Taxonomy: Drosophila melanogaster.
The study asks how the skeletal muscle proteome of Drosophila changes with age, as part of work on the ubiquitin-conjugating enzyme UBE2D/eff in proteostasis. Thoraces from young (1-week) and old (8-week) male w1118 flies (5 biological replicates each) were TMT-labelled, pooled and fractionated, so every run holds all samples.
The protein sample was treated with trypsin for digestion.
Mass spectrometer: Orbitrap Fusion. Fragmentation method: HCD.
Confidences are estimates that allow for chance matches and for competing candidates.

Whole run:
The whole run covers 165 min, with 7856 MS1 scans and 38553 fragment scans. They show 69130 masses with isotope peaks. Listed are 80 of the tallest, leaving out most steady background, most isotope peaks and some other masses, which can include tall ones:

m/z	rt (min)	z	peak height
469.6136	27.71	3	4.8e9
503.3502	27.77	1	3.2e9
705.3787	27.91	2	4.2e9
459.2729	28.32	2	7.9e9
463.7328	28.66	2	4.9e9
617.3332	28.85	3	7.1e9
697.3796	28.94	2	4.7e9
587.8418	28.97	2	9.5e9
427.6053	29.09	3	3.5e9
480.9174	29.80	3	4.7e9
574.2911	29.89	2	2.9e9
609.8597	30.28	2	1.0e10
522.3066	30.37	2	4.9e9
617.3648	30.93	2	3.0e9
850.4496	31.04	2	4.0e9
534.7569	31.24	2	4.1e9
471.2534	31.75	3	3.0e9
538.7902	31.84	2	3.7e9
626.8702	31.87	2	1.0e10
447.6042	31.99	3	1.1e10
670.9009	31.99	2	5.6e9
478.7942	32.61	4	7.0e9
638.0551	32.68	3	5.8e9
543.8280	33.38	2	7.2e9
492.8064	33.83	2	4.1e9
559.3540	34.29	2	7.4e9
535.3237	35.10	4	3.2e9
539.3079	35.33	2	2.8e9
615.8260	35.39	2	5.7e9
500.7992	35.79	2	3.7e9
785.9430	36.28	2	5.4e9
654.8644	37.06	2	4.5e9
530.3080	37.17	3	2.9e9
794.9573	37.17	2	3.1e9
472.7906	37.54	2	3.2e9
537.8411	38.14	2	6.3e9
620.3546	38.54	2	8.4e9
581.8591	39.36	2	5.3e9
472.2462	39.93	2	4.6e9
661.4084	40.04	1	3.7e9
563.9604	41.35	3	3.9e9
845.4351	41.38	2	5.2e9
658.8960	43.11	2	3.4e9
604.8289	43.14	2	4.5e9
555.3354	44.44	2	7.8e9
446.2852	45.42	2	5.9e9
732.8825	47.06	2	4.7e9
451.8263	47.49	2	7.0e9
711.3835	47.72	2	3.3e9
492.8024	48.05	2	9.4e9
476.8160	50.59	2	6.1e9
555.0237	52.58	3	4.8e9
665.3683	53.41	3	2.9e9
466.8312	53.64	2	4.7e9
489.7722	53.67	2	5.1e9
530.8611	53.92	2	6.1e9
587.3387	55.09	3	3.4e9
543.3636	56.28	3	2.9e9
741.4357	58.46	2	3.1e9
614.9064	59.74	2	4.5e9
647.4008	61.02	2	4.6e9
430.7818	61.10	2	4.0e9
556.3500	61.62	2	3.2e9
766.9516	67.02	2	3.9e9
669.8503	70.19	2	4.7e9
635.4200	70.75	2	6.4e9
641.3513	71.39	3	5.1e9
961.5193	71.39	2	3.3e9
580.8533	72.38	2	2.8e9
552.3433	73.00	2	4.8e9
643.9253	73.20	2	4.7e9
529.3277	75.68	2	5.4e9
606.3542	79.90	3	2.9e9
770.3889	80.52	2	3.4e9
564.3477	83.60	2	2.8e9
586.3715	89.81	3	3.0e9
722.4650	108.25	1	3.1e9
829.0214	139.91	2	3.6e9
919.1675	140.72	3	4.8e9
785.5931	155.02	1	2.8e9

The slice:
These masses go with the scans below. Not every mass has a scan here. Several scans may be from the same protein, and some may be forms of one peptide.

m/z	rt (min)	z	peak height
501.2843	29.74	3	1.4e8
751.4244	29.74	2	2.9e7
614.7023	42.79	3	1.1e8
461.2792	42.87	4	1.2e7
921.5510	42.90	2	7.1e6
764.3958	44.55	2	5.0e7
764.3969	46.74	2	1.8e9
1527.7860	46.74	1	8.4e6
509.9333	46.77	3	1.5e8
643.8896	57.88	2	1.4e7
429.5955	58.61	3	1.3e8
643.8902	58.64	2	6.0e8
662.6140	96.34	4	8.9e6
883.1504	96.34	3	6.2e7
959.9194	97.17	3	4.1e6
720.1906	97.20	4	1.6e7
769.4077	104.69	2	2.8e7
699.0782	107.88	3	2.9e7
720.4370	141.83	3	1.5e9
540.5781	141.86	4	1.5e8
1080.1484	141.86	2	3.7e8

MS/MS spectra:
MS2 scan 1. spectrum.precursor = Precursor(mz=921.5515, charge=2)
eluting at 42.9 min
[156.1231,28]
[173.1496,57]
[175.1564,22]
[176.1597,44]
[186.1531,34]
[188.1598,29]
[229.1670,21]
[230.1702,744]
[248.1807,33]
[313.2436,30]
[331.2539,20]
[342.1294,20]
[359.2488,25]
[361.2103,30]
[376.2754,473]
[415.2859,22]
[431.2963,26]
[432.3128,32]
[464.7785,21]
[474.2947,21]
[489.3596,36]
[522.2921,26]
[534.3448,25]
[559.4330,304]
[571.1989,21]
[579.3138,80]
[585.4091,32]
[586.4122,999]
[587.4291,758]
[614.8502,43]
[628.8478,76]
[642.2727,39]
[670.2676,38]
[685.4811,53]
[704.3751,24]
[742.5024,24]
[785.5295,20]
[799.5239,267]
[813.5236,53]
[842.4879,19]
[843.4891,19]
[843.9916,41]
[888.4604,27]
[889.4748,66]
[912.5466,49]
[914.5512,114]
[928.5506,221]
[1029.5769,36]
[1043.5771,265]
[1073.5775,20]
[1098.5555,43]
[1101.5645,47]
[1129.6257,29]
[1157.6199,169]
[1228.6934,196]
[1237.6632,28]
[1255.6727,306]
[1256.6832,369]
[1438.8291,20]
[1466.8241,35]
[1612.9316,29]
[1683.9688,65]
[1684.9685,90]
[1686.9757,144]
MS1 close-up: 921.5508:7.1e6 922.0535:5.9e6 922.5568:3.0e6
Fragment ions: cleaved tag at 230.1702, int PED at 342.1294, y1-NH3 at 359.2488, y1 at 376.2754, y2 at 489.3596, b5 2+ at 522.2921, a1 at 559.4330, int PEDDGG at 571.1989, b7 2+ at 579.3138, y3 at 586.4122, b1 at 587.4291, b8 2+ at 628.8478, y4 at 685.4811, y5 at 742.5024, a3 at 785.5295, y6 at 799.5239, b3 at 813.5236, precursor-H2O 2+ at 912.5466, y7 at 914.5512, b4 at 928.5506, y8 at 1029.5769, b5 at 1043.5771, a7 at 1129.6257, b7 at 1157.6199, a8 at 1228.6934, y10-H2O at 1237.6632, y10 at 1255.6727, b8 at 1256.6832, a10 at 1438.8291, b10 at 1466.8241
Candidate: (tmt)-K(tmt)PEDDGGVPIK(tmt)
Reliability: 0.99
Source protein: Bent, isoform F (bt, D1YSG0)

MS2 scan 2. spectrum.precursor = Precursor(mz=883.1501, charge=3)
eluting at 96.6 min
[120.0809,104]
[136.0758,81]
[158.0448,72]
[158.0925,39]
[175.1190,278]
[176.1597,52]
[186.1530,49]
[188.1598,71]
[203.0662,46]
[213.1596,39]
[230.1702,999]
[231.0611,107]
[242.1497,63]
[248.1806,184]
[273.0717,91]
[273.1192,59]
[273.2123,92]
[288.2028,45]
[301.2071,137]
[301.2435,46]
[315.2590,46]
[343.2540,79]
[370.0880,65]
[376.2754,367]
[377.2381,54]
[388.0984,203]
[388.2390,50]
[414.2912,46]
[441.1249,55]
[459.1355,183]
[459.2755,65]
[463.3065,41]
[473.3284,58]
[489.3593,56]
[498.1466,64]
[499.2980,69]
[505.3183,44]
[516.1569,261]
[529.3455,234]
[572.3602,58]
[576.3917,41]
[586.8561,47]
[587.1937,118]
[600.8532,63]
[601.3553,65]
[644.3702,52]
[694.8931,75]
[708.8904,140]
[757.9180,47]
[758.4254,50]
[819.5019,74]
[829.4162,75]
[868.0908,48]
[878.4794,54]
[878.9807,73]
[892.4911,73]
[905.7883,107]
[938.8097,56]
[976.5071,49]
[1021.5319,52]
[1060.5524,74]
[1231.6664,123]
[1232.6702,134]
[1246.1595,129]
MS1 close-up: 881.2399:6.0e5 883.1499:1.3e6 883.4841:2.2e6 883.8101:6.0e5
Fragment ions: immonium F at 120.0809, y1-NH3 at 158.0925, y1 at 175.1190, cleaved tag at 230.1702, a1 at 273.2123, b1 at 301.2071, b2 at 414.2912, y5 at 529.3455, b7 2+ at 600.8532, b7 2+ 13C at 601.3553, y6 at 644.3702, b9 2+ at 708.8904, b12 2+ at 878.4794, b12 2+ 13C at 878.9807, y8 at 892.4911, y9 at 1021.5319, y17 2+ at 1060.5524, y11 at 1231.6664, y11 13C at 1232.6702
Candidate: (tmt)-AINK(tmt)EGESEPLETFDAIVAR
Reliability: 0.99
Source protein: Bent, isoform F (bt, D1YSG0)

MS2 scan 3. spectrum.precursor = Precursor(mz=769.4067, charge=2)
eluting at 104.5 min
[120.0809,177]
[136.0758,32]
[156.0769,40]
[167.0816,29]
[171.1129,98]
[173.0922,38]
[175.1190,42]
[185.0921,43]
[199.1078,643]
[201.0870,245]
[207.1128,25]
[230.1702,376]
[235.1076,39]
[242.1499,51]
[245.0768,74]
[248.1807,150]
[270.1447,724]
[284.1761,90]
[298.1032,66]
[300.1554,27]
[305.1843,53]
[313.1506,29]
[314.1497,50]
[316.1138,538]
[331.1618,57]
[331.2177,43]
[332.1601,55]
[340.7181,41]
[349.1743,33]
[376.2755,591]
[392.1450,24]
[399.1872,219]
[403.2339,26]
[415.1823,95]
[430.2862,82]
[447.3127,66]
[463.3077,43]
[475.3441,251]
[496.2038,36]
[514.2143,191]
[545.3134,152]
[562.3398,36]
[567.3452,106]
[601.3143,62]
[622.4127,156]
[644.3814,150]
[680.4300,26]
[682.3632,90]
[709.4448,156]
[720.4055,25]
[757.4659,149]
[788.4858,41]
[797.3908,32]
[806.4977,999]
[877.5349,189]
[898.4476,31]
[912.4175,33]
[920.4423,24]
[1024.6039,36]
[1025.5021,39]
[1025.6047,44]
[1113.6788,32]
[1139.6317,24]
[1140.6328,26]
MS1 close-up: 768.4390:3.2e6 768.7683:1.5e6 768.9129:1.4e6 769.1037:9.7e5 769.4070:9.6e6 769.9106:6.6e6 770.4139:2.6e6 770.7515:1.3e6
Fragment ions: immonium F at 120.0809, int PS-H2O at 167.0816, a2 at 171.1129, int AE-CO at 173.0922, int PS at 185.0921, b2 at 199.1078, int AE at 201.0870, int SF-CO at 207.1128, cleaved tag at 230.1702, int SF at 235.1076, a3 at 242.1499, int ED at 245.0768, b3 at 270.1447, int AED-H2O at 298.1032, int VAE at 300.1554, int PSF-H2O at 314.1497, int AED at 316.1138, int PSF at 332.1601, y1 at 376.2755, int EDF at 392.1450, b4 at 399.1872, int VAED at 415.1823, y2 at 475.3441, b5-H2O at 496.2038, b5 at 514.2143, y3 at 622.4127, y4 at 709.4448, y5-H2O at 788.4858, y5 at 806.4977, y6 at 877.5349, y7 at 1024.6039, y7 13C at 1025.6047, y8 at 1139.6317, y8 13C at 1140.6328
Candidate: (ac)-GVAEDFAPSFVK(tmt)
Reliability: 0.99
Source protein: Bent, isoform F (bt, D1YSG0)

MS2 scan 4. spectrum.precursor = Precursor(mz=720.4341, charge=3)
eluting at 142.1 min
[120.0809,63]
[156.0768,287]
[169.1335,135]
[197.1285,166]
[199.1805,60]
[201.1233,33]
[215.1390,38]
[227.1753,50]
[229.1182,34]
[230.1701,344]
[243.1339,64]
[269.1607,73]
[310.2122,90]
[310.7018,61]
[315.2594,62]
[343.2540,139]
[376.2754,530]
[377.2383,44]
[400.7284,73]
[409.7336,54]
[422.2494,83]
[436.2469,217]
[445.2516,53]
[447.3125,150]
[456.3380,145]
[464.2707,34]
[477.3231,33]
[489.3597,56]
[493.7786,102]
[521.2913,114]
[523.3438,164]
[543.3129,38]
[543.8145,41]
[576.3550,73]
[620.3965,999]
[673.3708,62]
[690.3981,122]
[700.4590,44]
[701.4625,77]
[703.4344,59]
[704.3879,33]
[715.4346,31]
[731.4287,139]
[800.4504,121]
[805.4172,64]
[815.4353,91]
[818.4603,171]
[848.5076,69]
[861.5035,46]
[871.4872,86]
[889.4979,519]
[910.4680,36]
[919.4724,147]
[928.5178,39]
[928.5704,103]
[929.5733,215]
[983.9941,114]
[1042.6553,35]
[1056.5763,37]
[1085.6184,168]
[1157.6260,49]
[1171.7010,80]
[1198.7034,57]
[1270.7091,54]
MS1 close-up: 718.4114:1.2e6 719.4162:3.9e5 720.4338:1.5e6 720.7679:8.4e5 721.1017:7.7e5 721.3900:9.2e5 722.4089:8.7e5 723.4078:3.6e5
Fragment ions: immonium F at 120.0809, int PV-CO at 169.1335, int PV at 197.1285, int LL-CO at 199.1805, int IS at 201.1233, int LE-CO at 215.1390, int LL at 227.1753, int EV at 229.1182, cleaved tag at 230.1701, int LE at 243.1339, int PVL at 310.2122, y3 2+ at 310.7018, y1 at 376.2754, b1 at 377.2383, b2 at 464.2707, b3 at 521.2913, y2 at 523.3438, y3 at 620.3965, a5 at 703.4344, b5 at 731.4287, b6-H2O at 800.4504, b6 at 818.4603, y5 at 848.5076, a7 at 861.5035, b7-H2O at 871.4872, b7 at 889.4979, b9 at 1085.6184, b10 at 1198.7034
Candidate: (tmt)-FSGPISAPVLLEVPFK(tmt)
Reliability: 0.99
Source protein: Bent, isoform F (bt, D1YSG0)

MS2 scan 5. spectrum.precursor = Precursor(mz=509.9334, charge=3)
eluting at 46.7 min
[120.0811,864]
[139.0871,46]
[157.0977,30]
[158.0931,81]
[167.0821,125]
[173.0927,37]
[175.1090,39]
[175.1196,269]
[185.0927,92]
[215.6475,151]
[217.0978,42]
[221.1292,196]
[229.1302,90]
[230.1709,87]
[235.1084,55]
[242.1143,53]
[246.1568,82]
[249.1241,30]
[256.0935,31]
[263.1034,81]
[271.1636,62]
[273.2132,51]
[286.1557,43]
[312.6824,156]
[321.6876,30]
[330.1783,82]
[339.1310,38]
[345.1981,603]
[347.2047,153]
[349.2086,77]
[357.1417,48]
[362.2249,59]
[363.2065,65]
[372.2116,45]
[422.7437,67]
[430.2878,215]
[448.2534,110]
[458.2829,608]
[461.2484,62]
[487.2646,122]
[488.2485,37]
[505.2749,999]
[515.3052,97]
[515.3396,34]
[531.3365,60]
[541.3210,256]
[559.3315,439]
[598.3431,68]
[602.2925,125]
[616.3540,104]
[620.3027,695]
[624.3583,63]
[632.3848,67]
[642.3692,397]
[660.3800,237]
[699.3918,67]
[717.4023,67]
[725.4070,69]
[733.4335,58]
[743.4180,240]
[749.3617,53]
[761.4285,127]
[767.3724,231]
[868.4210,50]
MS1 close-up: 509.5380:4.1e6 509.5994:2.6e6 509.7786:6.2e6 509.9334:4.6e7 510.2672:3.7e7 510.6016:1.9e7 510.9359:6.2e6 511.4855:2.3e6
Fragment ions: immonium F at 120.0811, y1-NH3 at 158.0931, int TA at 173.0927, y1 at 175.1196, int TF-CO at 221.1292, y2-NH3 at 229.1302, cleaved tag at 230.1709, int FD-CO at 235.1084, y2 at 246.1568, int TF at 249.1241, int FD at 263.1034, y3-NH3 at 330.1783, b1 at 345.1981, y3 at 347.2047, a2 at 430.2878, y4 at 448.2534, b2 at 458.2829, y5-H2O at 487.2646, y5-NH3 at 488.2485, y5 at 505.2749, a3 at 531.3365, b3-H2O at 541.3210, b3 at 559.3315, y6-H2O at 602.2925, y6 at 620.3027, a4 at 632.3848, b4-H2O at 642.3692, b4 at 660.3800, a5 at 733.4335, b5-H2O at 743.4180, y7-H2O at 749.3617, b5 at 761.4285, y7 at 767.3724, y8 at 868.4210
Candidate: (tmt)-DITTTFDGTTAR
Reliability: 0.99
Source protein: Bent, isoform F (bt, D1YSG0)

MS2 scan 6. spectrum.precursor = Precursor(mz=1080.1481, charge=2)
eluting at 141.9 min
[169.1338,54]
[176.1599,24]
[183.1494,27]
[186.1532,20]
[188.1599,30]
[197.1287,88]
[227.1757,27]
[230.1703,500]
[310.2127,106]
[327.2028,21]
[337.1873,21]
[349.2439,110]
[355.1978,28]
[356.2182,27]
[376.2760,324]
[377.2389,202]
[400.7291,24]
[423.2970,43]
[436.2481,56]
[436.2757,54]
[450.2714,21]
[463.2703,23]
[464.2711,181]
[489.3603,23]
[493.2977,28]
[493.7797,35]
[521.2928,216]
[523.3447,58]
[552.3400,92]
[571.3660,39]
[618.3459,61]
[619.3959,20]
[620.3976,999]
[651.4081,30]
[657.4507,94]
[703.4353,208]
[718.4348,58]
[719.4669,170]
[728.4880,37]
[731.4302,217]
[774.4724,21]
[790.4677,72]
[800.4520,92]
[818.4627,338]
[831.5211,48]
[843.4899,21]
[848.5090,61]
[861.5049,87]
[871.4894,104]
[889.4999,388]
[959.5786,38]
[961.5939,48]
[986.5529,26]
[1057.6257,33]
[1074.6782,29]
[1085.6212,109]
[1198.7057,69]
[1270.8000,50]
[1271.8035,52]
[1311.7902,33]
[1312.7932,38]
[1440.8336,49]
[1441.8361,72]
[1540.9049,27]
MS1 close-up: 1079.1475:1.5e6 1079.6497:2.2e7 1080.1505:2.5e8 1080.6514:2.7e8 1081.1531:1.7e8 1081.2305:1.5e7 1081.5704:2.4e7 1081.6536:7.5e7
Same neutral mass as scan 4, at another charge and at about the same time. The peaks in common include that scan's b6, b7, b9, b10, y1, y2, y3 and y5.
Fragment ions: int PV-CO at 169.1338, int PV at 197.1287, int LL at 227.1757, cleaved tag at 230.1703, int PVL at 310.2127, a1 at 349.2439, int SGPI at 355.1978, int LLE at 356.2182, y1 at 376.2760, b1 at 377.2389, int PVLL at 423.2970, a2 at 436.2757, b2 at 464.2711, a3 at 493.2977, b3 at 521.2928, y2 at 523.3447, int PVLLE at 552.3400, b4 at 618.3459, y3 at 620.3976, int PVLLEV at 651.4081, a5 at 703.4353, y4 at 719.4669, b5 at 731.4302, a6 at 790.4677, b6-H2O at 800.4520, b6 at 818.4627, y5 at 848.5090, a7 at 861.5049, b7-H2O at 871.4894, b7 at 889.4999, y6 at 961.5939, b8 at 986.5529, a9 at 1057.6257, y7 at 1074.6782, b9 at 1085.6212, b10 at 1198.7057, y9 at 1270.8000, y9 13C at 1271.8035, b11 at 1311.7902, b11 13C at 1312.7932, b12 at 1440.8336, b12 13C at 1441.8361
Candidate: (tmt)-FSGPISAPVLLEVPFK(tmt)
Reliability: 0.99
Source protein: Bent, isoform F (bt, D1YSG0)

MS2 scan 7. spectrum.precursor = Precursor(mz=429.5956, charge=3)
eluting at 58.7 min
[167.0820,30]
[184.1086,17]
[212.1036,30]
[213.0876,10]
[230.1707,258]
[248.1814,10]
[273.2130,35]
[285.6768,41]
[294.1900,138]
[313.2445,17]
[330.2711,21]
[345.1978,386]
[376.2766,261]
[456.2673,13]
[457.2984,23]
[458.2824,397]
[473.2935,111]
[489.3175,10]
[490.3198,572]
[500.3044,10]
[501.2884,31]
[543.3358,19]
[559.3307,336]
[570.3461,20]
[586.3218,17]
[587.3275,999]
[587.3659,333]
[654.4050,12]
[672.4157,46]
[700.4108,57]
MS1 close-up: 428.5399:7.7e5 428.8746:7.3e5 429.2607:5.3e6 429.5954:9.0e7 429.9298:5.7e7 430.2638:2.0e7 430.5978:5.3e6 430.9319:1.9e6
Fragment ions: int PN-CO at 184.1086, int PN at 212.1036, cleaved tag at 230.1707, y3-NH3 2+ at 285.6768, y3 2+ at 294.1900, b1 at 345.1978, y1 at 376.2766, b2 at 458.2824, y2-NH3 at 473.2935, y2 at 490.3198, a3 at 559.3307, y3-NH3 at 570.3461, b3 at 587.3275, a4 at 672.4157, b4 at 700.4108
Candidate: (tmt)-DLEIPNK(tmt)
Reliability: 0.99
Source protein: Bent, isoform F (bt, D1YSG0)

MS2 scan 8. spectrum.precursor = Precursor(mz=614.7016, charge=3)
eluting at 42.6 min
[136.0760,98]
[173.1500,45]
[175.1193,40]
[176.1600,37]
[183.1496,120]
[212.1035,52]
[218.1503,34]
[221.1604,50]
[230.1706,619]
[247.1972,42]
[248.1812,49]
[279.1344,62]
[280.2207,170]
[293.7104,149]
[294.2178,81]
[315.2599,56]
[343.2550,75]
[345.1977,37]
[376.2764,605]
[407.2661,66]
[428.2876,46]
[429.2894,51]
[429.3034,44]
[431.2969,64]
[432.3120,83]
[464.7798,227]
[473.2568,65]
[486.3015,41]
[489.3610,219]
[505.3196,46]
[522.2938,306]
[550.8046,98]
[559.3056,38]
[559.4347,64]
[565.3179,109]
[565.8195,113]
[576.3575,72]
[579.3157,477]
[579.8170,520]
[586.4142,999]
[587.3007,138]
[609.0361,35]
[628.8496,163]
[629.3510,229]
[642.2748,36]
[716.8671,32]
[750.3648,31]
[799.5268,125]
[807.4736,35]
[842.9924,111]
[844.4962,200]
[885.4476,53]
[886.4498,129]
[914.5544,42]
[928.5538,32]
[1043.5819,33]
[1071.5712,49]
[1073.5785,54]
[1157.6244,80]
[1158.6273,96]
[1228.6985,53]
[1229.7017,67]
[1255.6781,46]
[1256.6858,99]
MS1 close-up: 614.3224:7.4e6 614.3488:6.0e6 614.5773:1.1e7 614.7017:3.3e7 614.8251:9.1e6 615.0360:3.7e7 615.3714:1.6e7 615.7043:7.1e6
The same neutral mass as scan 1, in a different charge state and at about the same time. Recurring here: scan 1's b8, b8 2+, y1, y2, y3, y6, y7 and y10.
Fragment ions: cleaved tag at 230.1706, y3 2+ at 293.7104, b1 2+ at 294.2178, y1 at 376.2764, b3 2+ at 407.2661, b4 2+ at 464.7798, y2 at 489.3610, b5 2+ at 522.2938, b6 2+ at 550.8046, a1 at 559.4347, b7 2+ at 579.3157, y9 2+ at 579.8170, y3 at 586.4142, b8 2+ at 628.8496, b8 2+ 13C at 629.3510, y6 at 799.5268, y7 at 914.5544, b4 at 928.5538, b5 at 1043.5819, b7 at 1157.6244, y9 at 1158.6273, a8 at 1228.6985, a8 13C at 1229.7017, y10 at 1255.6781, b8 at 1256.6858
Candidate: (tmt)-K(tmt)PEDDGGVPIK(tmt)
Reliability: 0.99
Source protein: Bent, isoform F (bt, D1YSG0)

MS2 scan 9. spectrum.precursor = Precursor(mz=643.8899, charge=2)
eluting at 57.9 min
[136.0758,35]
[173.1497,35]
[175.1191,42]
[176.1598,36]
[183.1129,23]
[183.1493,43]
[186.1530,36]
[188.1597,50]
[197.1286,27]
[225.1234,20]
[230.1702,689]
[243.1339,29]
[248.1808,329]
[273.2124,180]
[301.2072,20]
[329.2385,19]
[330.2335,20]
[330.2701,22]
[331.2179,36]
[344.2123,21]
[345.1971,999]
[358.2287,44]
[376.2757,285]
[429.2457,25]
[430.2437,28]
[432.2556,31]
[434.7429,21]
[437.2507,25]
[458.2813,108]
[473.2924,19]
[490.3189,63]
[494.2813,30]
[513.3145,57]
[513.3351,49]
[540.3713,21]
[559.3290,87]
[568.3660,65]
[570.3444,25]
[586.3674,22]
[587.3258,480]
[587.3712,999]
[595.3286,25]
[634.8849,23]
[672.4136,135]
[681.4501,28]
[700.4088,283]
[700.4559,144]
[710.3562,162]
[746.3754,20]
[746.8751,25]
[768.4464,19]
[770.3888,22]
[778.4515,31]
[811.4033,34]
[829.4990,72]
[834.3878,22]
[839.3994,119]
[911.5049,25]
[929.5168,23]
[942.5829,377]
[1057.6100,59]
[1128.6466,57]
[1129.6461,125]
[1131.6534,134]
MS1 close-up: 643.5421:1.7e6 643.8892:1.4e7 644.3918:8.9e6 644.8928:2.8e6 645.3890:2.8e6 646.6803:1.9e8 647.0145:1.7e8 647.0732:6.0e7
The same neutral mass as scan 7, at another charge. The peaks in common include scan 7's b1, b2, b3, b4, y1 and y2.
Fragment ions: int LE-H2O at 225.1234, cleaved tag at 230.1702, int LE at 243.1339, b1 at 345.1971, y1 at 376.2757, b2 at 458.2813, y2-NH3 at 473.2924, y2 at 490.3189, a3 at 559.3290, y3-NH3 at 570.3444, b3 at 587.3258, y3 at 587.3712, precursor-H2O 2+ at 634.8849, a4 at 672.4136, b4 at 700.4088, y4 at 700.4559, y5 at 829.4990, b6 at 911.5049, y6 at 942.5829
Candidate: (tmt)-DLEIPNK(tmt)
Reliability: 0.99
Source protein: Bent, isoform F (bt, D1YSG0)

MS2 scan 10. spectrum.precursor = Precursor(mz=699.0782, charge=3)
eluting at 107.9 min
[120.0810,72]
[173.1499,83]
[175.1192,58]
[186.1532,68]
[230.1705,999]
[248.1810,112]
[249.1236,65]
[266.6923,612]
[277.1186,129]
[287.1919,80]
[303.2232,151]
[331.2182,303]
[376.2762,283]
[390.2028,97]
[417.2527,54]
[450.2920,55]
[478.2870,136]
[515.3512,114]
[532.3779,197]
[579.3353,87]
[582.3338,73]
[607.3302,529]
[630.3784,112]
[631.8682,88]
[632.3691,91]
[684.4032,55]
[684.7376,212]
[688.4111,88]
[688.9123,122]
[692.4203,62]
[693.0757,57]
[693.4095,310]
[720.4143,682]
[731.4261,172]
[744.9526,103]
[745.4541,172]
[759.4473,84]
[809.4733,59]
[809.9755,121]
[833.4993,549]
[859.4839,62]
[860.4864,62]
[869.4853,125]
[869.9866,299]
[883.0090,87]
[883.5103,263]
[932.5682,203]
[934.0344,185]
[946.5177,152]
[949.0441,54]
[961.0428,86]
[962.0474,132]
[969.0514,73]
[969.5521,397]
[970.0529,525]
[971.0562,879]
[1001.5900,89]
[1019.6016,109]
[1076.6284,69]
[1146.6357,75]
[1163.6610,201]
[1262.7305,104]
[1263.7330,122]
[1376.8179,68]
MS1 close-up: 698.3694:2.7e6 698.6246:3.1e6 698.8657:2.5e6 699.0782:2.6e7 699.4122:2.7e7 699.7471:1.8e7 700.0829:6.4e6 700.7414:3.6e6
Fragment ions: immonium F at 120.0810, cleaved tag at 230.1705, int FE-CO at 249.1236, y2 2+ at 266.6923, int FE at 277.1186, a1 at 303.2232, b1 at 331.2182, y1 at 376.2762, int FEL at 390.2028, a2 at 450.2920, b2 at 478.2870, y2-NH3 at 515.3512, y2 at 532.3779, a3 at 579.3353, y8 2+ at 582.3338, b3 at 607.3302, y3-NH3 at 630.3784, y9 2+ at 631.8682, y9 2+ 13C at 632.3691, y10 2+ at 688.4111, y10 2+ 13C at 688.9123, a4 at 692.4203, precursor-H2O 3+ at 693.0757, precursor-NH3 3+ at 693.4095, b4 at 720.4143, y4-NH3 at 731.4261, y11 2+ at 744.9526, y11 2+ 13C at 745.4541, y12 2+ at 809.4733, b5 at 833.4993, y5-NH3 at 859.4839, b13 2+ at 860.4864, y13 2+ at 883.0090, b6 at 932.5682, y6-NH3 at 946.5177, b7-H2O at 1001.5900, b7 at 1019.6016, y7 at 1076.6284, y8-NH3 at 1146.6357, y8 at 1163.6610, y9 at 1262.7305, y9 13C at 1263.7330
Candidate: (tmt)-TFELLVSLSQTDRK(tmt)
Reliability: 0.99
Source protein: Bent, isoform F (bt, D1YSG0)

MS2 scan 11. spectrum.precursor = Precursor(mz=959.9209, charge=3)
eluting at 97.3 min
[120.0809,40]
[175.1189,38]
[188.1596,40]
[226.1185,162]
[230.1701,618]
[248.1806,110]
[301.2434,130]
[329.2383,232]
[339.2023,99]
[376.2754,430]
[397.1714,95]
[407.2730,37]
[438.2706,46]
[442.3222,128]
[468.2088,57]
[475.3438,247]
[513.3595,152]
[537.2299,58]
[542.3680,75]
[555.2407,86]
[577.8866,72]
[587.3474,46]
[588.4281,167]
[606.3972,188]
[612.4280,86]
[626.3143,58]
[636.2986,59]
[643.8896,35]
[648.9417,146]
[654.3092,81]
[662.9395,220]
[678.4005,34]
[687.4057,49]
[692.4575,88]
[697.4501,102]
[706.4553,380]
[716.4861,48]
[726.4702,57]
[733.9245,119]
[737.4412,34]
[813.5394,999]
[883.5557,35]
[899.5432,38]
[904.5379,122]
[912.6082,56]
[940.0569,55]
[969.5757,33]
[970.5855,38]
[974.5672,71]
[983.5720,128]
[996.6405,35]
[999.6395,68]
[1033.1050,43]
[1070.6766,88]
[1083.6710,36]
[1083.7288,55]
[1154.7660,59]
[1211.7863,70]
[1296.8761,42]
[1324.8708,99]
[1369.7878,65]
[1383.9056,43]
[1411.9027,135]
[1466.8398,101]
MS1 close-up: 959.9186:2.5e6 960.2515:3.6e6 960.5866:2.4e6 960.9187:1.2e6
Fragment ions: int PQ at 226.1185, cleaved tag at 230.1701, a1 at 301.2434, b1 at 329.2383, int PQI at 339.2023, y1 at 376.2754, int PPSD at 397.1714, y5 2+ at 407.2730, int VPQI at 438.2706, b2 at 442.3222, int PPSDA at 468.2088, y2 at 475.3438, b3 at 513.3595, b6 2+ at 542.3680, int PPSDAS at 555.2407, b7 2+ at 577.8866, y3 at 588.4281, b8 2+ at 606.3972, b4 at 612.4280, b9 2+ at 662.9395, b10-H2O 2+ at 697.4501, b10 2+ at 706.4553, y4 at 716.4861, b5 at 726.4702, y12 2+ at 733.9245, y5 at 813.5394, b14 2+ at 904.5379, y6 at 912.6082, b15 2+ at 940.0569, b16-H2O 2+ at 974.5672, b16 2+ at 983.5720, y7 at 999.6395, b17 2+ at 1033.1050, y8 at 1070.6766, b6 at 1083.7288, b7 at 1154.7660, b8 at 1211.7863, a9 at 1296.8761, b9 at 1324.8708, y11 at 1369.7878, a10 at 1383.9056, b10 at 1411.9027, y12 at 1466.8398
Candidate: (tmt)-VIAVNK(tmt)AGLSPPSDASVPQIVK(tmt)
Reliability: 0.99
Source protein: Bent, isoform F (bt, D1YSG0)

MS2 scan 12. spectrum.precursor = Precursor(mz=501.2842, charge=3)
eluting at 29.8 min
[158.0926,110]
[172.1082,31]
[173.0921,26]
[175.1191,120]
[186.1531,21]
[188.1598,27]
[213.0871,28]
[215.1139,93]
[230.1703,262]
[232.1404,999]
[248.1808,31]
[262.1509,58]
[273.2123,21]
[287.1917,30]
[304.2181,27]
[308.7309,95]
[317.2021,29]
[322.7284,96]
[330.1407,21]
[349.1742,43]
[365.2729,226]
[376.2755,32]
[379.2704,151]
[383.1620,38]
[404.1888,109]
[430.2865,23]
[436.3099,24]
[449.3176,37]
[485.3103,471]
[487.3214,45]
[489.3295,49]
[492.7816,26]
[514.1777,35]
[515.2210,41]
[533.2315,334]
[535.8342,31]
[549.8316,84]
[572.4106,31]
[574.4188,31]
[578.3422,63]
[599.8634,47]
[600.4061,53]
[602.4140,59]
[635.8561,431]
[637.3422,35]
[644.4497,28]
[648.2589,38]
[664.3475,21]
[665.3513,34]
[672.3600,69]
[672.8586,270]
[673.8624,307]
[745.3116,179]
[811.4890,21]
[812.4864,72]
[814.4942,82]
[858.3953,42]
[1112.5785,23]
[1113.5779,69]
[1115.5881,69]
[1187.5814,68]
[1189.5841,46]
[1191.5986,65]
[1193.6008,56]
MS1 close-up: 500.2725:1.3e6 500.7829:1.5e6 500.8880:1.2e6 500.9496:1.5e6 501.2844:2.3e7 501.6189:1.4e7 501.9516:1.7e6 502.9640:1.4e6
Fragment ions: y1-NH3 at 158.0926, y1 at 175.1191, int PD at 213.0871, y2-NH3 at 215.1139, cleaved tag at 230.1703, y2 at 232.1404, b1 at 287.1917, b2 2+ at 322.7284, y3-NH3 at 330.1407, b3 2+ at 379.2704, y4 at 404.1888, b5 2+ at 485.3103, int PDEGD at 514.1777, y5-H2O at 515.2210, y5 at 533.2315, b6 2+ at 549.8316, b7 2+ at 578.3422, b8 2+ at 635.8561, b2 at 644.4497, y6 at 648.2589, y7 at 745.3116, y8 at 858.3953
Candidate: (tmt)-GK(tmt)LPDEGDGR
Reliability: 0.99
Source protein: Bent, isoform F (bt, D1YSG0)

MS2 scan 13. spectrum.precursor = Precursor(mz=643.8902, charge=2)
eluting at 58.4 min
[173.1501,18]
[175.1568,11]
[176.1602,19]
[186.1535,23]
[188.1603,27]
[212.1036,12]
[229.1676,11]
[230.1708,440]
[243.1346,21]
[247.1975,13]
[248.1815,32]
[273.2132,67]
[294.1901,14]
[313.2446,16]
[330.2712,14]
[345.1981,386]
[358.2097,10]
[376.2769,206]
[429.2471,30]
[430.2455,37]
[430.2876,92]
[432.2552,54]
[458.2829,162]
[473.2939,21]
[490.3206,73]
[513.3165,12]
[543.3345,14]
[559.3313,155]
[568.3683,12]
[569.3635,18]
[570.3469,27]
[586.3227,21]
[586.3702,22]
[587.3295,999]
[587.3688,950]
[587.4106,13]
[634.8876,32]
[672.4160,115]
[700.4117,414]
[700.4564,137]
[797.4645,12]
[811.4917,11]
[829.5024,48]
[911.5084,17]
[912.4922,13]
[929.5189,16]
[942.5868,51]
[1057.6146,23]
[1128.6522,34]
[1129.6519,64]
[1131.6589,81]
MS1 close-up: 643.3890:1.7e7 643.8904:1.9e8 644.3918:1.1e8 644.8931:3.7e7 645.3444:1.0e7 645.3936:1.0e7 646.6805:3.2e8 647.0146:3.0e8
The same precursor as scan 9 and at about the same time. Recurring here: scan 9's b4, b6, y1, y2, y3, y4, y5 and y6.
Fragment ions: int PN at 212.1036, cleaved tag at 230.1708, int LE at 243.1346, b1 at 345.1981, y1 at 376.2769, a2 at 430.2876, b2 at 458.2829, y2-NH3 at 473.2939, y2 at 490.3206, a3 at 559.3313, y3-H2O at 569.3635, y3-NH3 at 570.3469, b3 at 587.3295, y3 at 587.3688, precursor-H2O 2+ at 634.8876, a4 at 672.4160, b4 at 700.4117, y4 at 700.4564, b5 at 797.4645, y5-H2O at 811.4917, y5 at 829.5024, b6 at 911.5084, y6 at 942.5868
Candidate: (tmt)-DLEIPNK(tmt)
Reliability: 0.99
Source protein: Bent, isoform F (bt, D1YSG0)

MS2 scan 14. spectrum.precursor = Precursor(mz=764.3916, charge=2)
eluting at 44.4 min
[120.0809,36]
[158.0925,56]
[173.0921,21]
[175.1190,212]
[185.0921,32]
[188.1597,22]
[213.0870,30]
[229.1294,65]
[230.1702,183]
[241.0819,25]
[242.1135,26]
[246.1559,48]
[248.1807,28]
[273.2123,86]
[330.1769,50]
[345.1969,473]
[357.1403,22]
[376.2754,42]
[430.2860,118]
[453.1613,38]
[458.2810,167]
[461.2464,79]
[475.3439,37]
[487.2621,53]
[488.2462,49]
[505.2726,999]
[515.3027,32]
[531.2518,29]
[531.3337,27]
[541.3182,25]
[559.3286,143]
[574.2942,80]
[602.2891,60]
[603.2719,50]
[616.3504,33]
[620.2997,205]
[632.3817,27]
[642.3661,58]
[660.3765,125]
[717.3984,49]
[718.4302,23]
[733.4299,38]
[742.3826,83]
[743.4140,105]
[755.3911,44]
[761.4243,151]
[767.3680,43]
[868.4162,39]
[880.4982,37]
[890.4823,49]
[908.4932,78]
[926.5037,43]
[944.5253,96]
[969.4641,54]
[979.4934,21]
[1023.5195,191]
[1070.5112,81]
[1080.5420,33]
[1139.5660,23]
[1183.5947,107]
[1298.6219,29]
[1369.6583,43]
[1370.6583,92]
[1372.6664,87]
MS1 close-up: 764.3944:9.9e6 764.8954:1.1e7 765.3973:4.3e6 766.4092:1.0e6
Same neutral mass as scan 5, at another charge, but 2 min earlier. Recurring here: scan 5's b4, b5, y1, y2, y5, y6, y7 and y8.
Fragment ions: immonium F at 120.0809, y1-NH3 at 158.0925, int TA at 173.0921, y1 at 175.1190, y2-NH3 at 229.1294, cleaved tag at 230.1702, y2 at 246.1559, y3-NH3 at 330.1769, b1 at 345.1969, a2 at 430.2860, b2 at 458.2810, y5-H2O at 487.2621, y5-NH3 at 488.2462, y5 at 505.2726, a3 at 531.3337, b3-H2O at 541.3182, b3 at 559.3286, y6-H2O at 602.2891, y6-NH3 at 603.2719, y6 at 620.2997, a4 at 632.3817, b4-H2O at 642.3661, b4 at 660.3765, a5 at 733.4299, b5-H2O at 743.4140, precursor-H2O 2+ at 755.3911, b5 at 761.4243, y7 at 767.3680, y8 at 868.4162, a6 at 880.4982, b6-H2O at 890.4823, b6 at 908.4932, y9 at 969.4641, b7 at 1023.5195, y10 at 1070.5112, b8 at 1080.5420, y11 at 1183.5947
Candidate: (tmt)-DITTTFDGTTAR
Reliability: 0.90
Source protein: Bent, isoform F (bt, D1YSG0)

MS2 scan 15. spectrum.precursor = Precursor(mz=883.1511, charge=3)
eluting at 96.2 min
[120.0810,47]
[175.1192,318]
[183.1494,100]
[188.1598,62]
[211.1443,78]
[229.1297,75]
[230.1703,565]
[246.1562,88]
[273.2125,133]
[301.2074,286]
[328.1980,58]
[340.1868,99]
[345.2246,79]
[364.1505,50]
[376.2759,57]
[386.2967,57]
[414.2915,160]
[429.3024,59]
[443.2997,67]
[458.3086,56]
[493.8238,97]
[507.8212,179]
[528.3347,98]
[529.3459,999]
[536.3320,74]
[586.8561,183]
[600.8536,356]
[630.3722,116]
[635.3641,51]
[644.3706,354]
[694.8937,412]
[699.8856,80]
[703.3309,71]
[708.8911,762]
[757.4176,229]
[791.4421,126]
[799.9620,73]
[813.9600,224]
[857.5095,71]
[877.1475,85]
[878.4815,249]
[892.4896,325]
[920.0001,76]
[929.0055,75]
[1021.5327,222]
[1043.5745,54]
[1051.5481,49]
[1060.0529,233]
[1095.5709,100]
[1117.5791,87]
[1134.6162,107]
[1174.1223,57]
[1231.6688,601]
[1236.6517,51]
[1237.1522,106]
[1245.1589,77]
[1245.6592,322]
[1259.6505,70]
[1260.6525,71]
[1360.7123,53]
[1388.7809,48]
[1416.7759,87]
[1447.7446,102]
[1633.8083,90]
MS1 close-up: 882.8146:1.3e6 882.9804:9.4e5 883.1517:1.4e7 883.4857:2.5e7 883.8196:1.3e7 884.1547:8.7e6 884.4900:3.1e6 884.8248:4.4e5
Same precursor as scan 2 and at about the same time. Recurring here: scan 2's b9 2+, b12 2+, y1, y5, y6, y8, y9 and y11.
Fragment ions: immonium F at 120.0810, y1 at 175.1192, int PL-CO at 183.1494, int PL at 211.1443, y2-NH3 at 229.1297, cleaved tag at 230.1703, y2 at 246.1562, a1 at 273.2125, b1 at 301.2074, y3-NH3 at 328.1980, int EPL at 340.1868, y3 at 345.2246, int TFD at 364.1505, a2 at 386.2967, b2 at 414.2915, b4 2+ at 443.2997, y4 at 458.3086, b5 2+ at 507.8212, b3 at 528.3347, y5 at 529.3459, b6 2+ at 536.3320, b7 2+ at 600.8536, b8-H2O 2+ at 635.3641, y6 at 644.3706, b9-H2O 2+ at 699.8856, int PLETFD at 703.3309, b9 2+ at 708.8911, b10 2+ at 757.4176, y7 at 791.4421, b11 2+ at 813.9600, precursor-H2O 3+ at 877.1475, b12 2+ at 878.4815, y8 at 892.4896, b13-H2O 2+ at 920.0001, b13 2+ at 929.0055, y9 at 1021.5327, b15-NH3 2+ at 1051.5481, b15 2+ at 1060.0529, b16 2+ at 1095.5709, y18 2+ at 1117.5791, y10 at 1134.6162, y19 2+ at 1174.1223, y11 at 1231.6688, y12 at 1360.7123, a9 at 1388.7809, b9 at 1416.7759, y13 at 1447.7446, y15 at 1633.8083
Candidate: (tmt)-AINK(tmt)EGESEPLETFDAIVAR
Reliability: 0.99
Source protein: Bent, isoform F (bt, D1YSG0)

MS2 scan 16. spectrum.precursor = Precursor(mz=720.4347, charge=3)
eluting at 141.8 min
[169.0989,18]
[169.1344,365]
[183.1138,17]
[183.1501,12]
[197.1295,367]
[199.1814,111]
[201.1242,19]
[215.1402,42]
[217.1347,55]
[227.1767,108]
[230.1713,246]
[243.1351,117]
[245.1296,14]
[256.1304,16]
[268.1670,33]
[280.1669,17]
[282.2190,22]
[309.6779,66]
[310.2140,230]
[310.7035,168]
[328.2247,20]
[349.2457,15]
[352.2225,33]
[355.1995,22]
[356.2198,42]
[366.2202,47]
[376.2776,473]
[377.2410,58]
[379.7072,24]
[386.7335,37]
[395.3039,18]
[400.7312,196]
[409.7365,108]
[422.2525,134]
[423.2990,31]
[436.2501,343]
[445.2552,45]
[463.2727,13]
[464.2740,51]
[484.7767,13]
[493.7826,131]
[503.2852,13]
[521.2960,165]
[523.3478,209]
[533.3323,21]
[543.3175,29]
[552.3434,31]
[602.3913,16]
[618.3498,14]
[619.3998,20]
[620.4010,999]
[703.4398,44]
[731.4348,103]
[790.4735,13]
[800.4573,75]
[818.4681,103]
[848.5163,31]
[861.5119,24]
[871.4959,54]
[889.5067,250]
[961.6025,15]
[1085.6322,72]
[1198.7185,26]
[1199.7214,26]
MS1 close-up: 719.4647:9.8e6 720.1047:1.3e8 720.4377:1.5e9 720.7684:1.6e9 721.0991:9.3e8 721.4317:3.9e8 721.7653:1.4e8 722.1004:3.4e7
The same neutral mass as scan 6, in a different charge state and at about the same time. Shared peaks include scan 6's b7, b9, b10, y1, y2, y3, y5 and y6.
Fragment ions: int AP at 169.0989, int PV-CO at 169.1344, int IS-H2O at 183.1138, int PV at 197.1295, int LL-CO at 199.1814, int IS at 201.1242, int LE-CO at 215.1402, int PF-CO at 217.1347, int LL at 227.1767, cleaved tag at 230.1713, int LE at 243.1351, int PF at 245.1296, int SAP at 256.1304, int GPI at 268.1670, int PVL at 310.2140, y3 2+ at 310.7035, a1 at 349.2457, int SGPI at 355.1995, int LLE at 356.2198, y1 at 376.2776, b1 at 377.2410, int PVLL at 423.2990, b2 at 464.2740, b3-H2O at 503.2852, b3 at 521.2960, y2 at 523.3478, int PVLLE at 552.3434, y3-H2O at 602.3913, b4 at 618.3498, y3 at 620.4010, a5 at 703.4398, b5 at 731.4348, a6 at 790.4735, b6-H2O at 800.4573, b6 at 818.4681, y5 at 848.5163, a7 at 861.5119, b7-H2O at 871.4959, b7 at 889.5067, y6 at 961.6025, b9 at 1085.6322, b10 at 1198.7185, b10 13C at 1199.7214
Candidate: (tmt)-FSGPISAPVLLEVPFK(tmt)
Reliability: 0.99
Source protein: Bent, isoform F (bt, D1YSG0)

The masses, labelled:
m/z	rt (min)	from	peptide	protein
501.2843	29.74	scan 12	(tmt)-GK(tmt)LPDEGDGR	Bent, isoform F (D1YSG0)
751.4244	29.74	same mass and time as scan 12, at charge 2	(tmt)-GK(tmt)LPDEGDGR	Bent, isoform F (D1YSG0)
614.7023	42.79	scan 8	(tmt)-K(tmt)PEDDGGVPIK(tmt)	Bent, isoform F (D1YSG0)
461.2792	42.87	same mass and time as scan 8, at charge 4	(tmt)-K(tmt)PEDDGGVPIK(tmt)	Bent, isoform F (D1YSG0)
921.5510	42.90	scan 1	(tmt)-K(tmt)PEDDGGVPIK(tmt)	Bent, isoform F (D1YSG0)
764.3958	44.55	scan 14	(tmt)-DITTTFDGTTAR	Bent, isoform F (D1YSG0)
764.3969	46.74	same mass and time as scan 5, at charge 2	(tmt)-DITTTFDGTTAR	Bent, isoform F (D1YSG0)
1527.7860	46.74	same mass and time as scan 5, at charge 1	(tmt)-DITTTFDGTTAR	Bent, isoform F (D1YSG0)
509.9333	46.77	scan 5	(tmt)-DITTTFDGTTAR	Bent, isoform F (D1YSG0)
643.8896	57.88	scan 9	(tmt)-DLEIPNK(tmt)	Bent, isoform F (D1YSG0)
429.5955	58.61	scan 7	(tmt)-DLEIPNK(tmt)	Bent, isoform F (D1YSG0)
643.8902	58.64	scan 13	(tmt)-DLEIPNK(tmt)	Bent, isoform F (D1YSG0)
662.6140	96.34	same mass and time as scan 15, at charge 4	(tmt)-AINK(tmt)EGESEPLETFDAIVAR	Bent, isoform F (D1YSG0)
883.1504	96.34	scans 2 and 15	(tmt)-AINK(tmt)EGESEPLETFDAIVAR	Bent, isoform F (D1YSG0)
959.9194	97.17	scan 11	(tmt)-VIAVNK(tmt)AGLSPPSDASVPQIVK(tmt)	Bent, isoform F (D1YSG0)
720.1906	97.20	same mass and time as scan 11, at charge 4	(tmt)-VIAVNK(tmt)AGLSPPSDASVPQIVK(tmt)	Bent, isoform F (D1YSG0)
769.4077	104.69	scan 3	(ac)-GVAEDFAPSFVK(tmt)	Bent, isoform F (D1YSG0)
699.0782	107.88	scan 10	(tmt)-TFELLVSLSQTDRK(tmt)	Bent, isoform F (D1YSG0)
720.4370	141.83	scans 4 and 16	(tmt)-FSGPISAPVLLEVPFK(tmt)	Bent, isoform F (D1YSG0)
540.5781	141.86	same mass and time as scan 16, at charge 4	(tmt)-FSGPISAPVLLEVPFK(tmt)	Bent, isoform F (D1YSG0)
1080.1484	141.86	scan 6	(tmt)-FSGPISAPVLLEVPFK(tmt)	Bent, isoform F (D1YSG0)

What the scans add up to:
- Scans 1, 2, 3, 4, 5, 6, 7, 8, 9, 10, 11, 12, 13, 14, 15 and 16: 9 peptides of Bent, isoform F (bt, D1YSG0). These scans cover residues 2-13, 762-775, 792-803, 1160-1166, 1210-1219, 2013-2028, 2476-2495, 2720-2730 and 2875-2896 of its 8933 residues.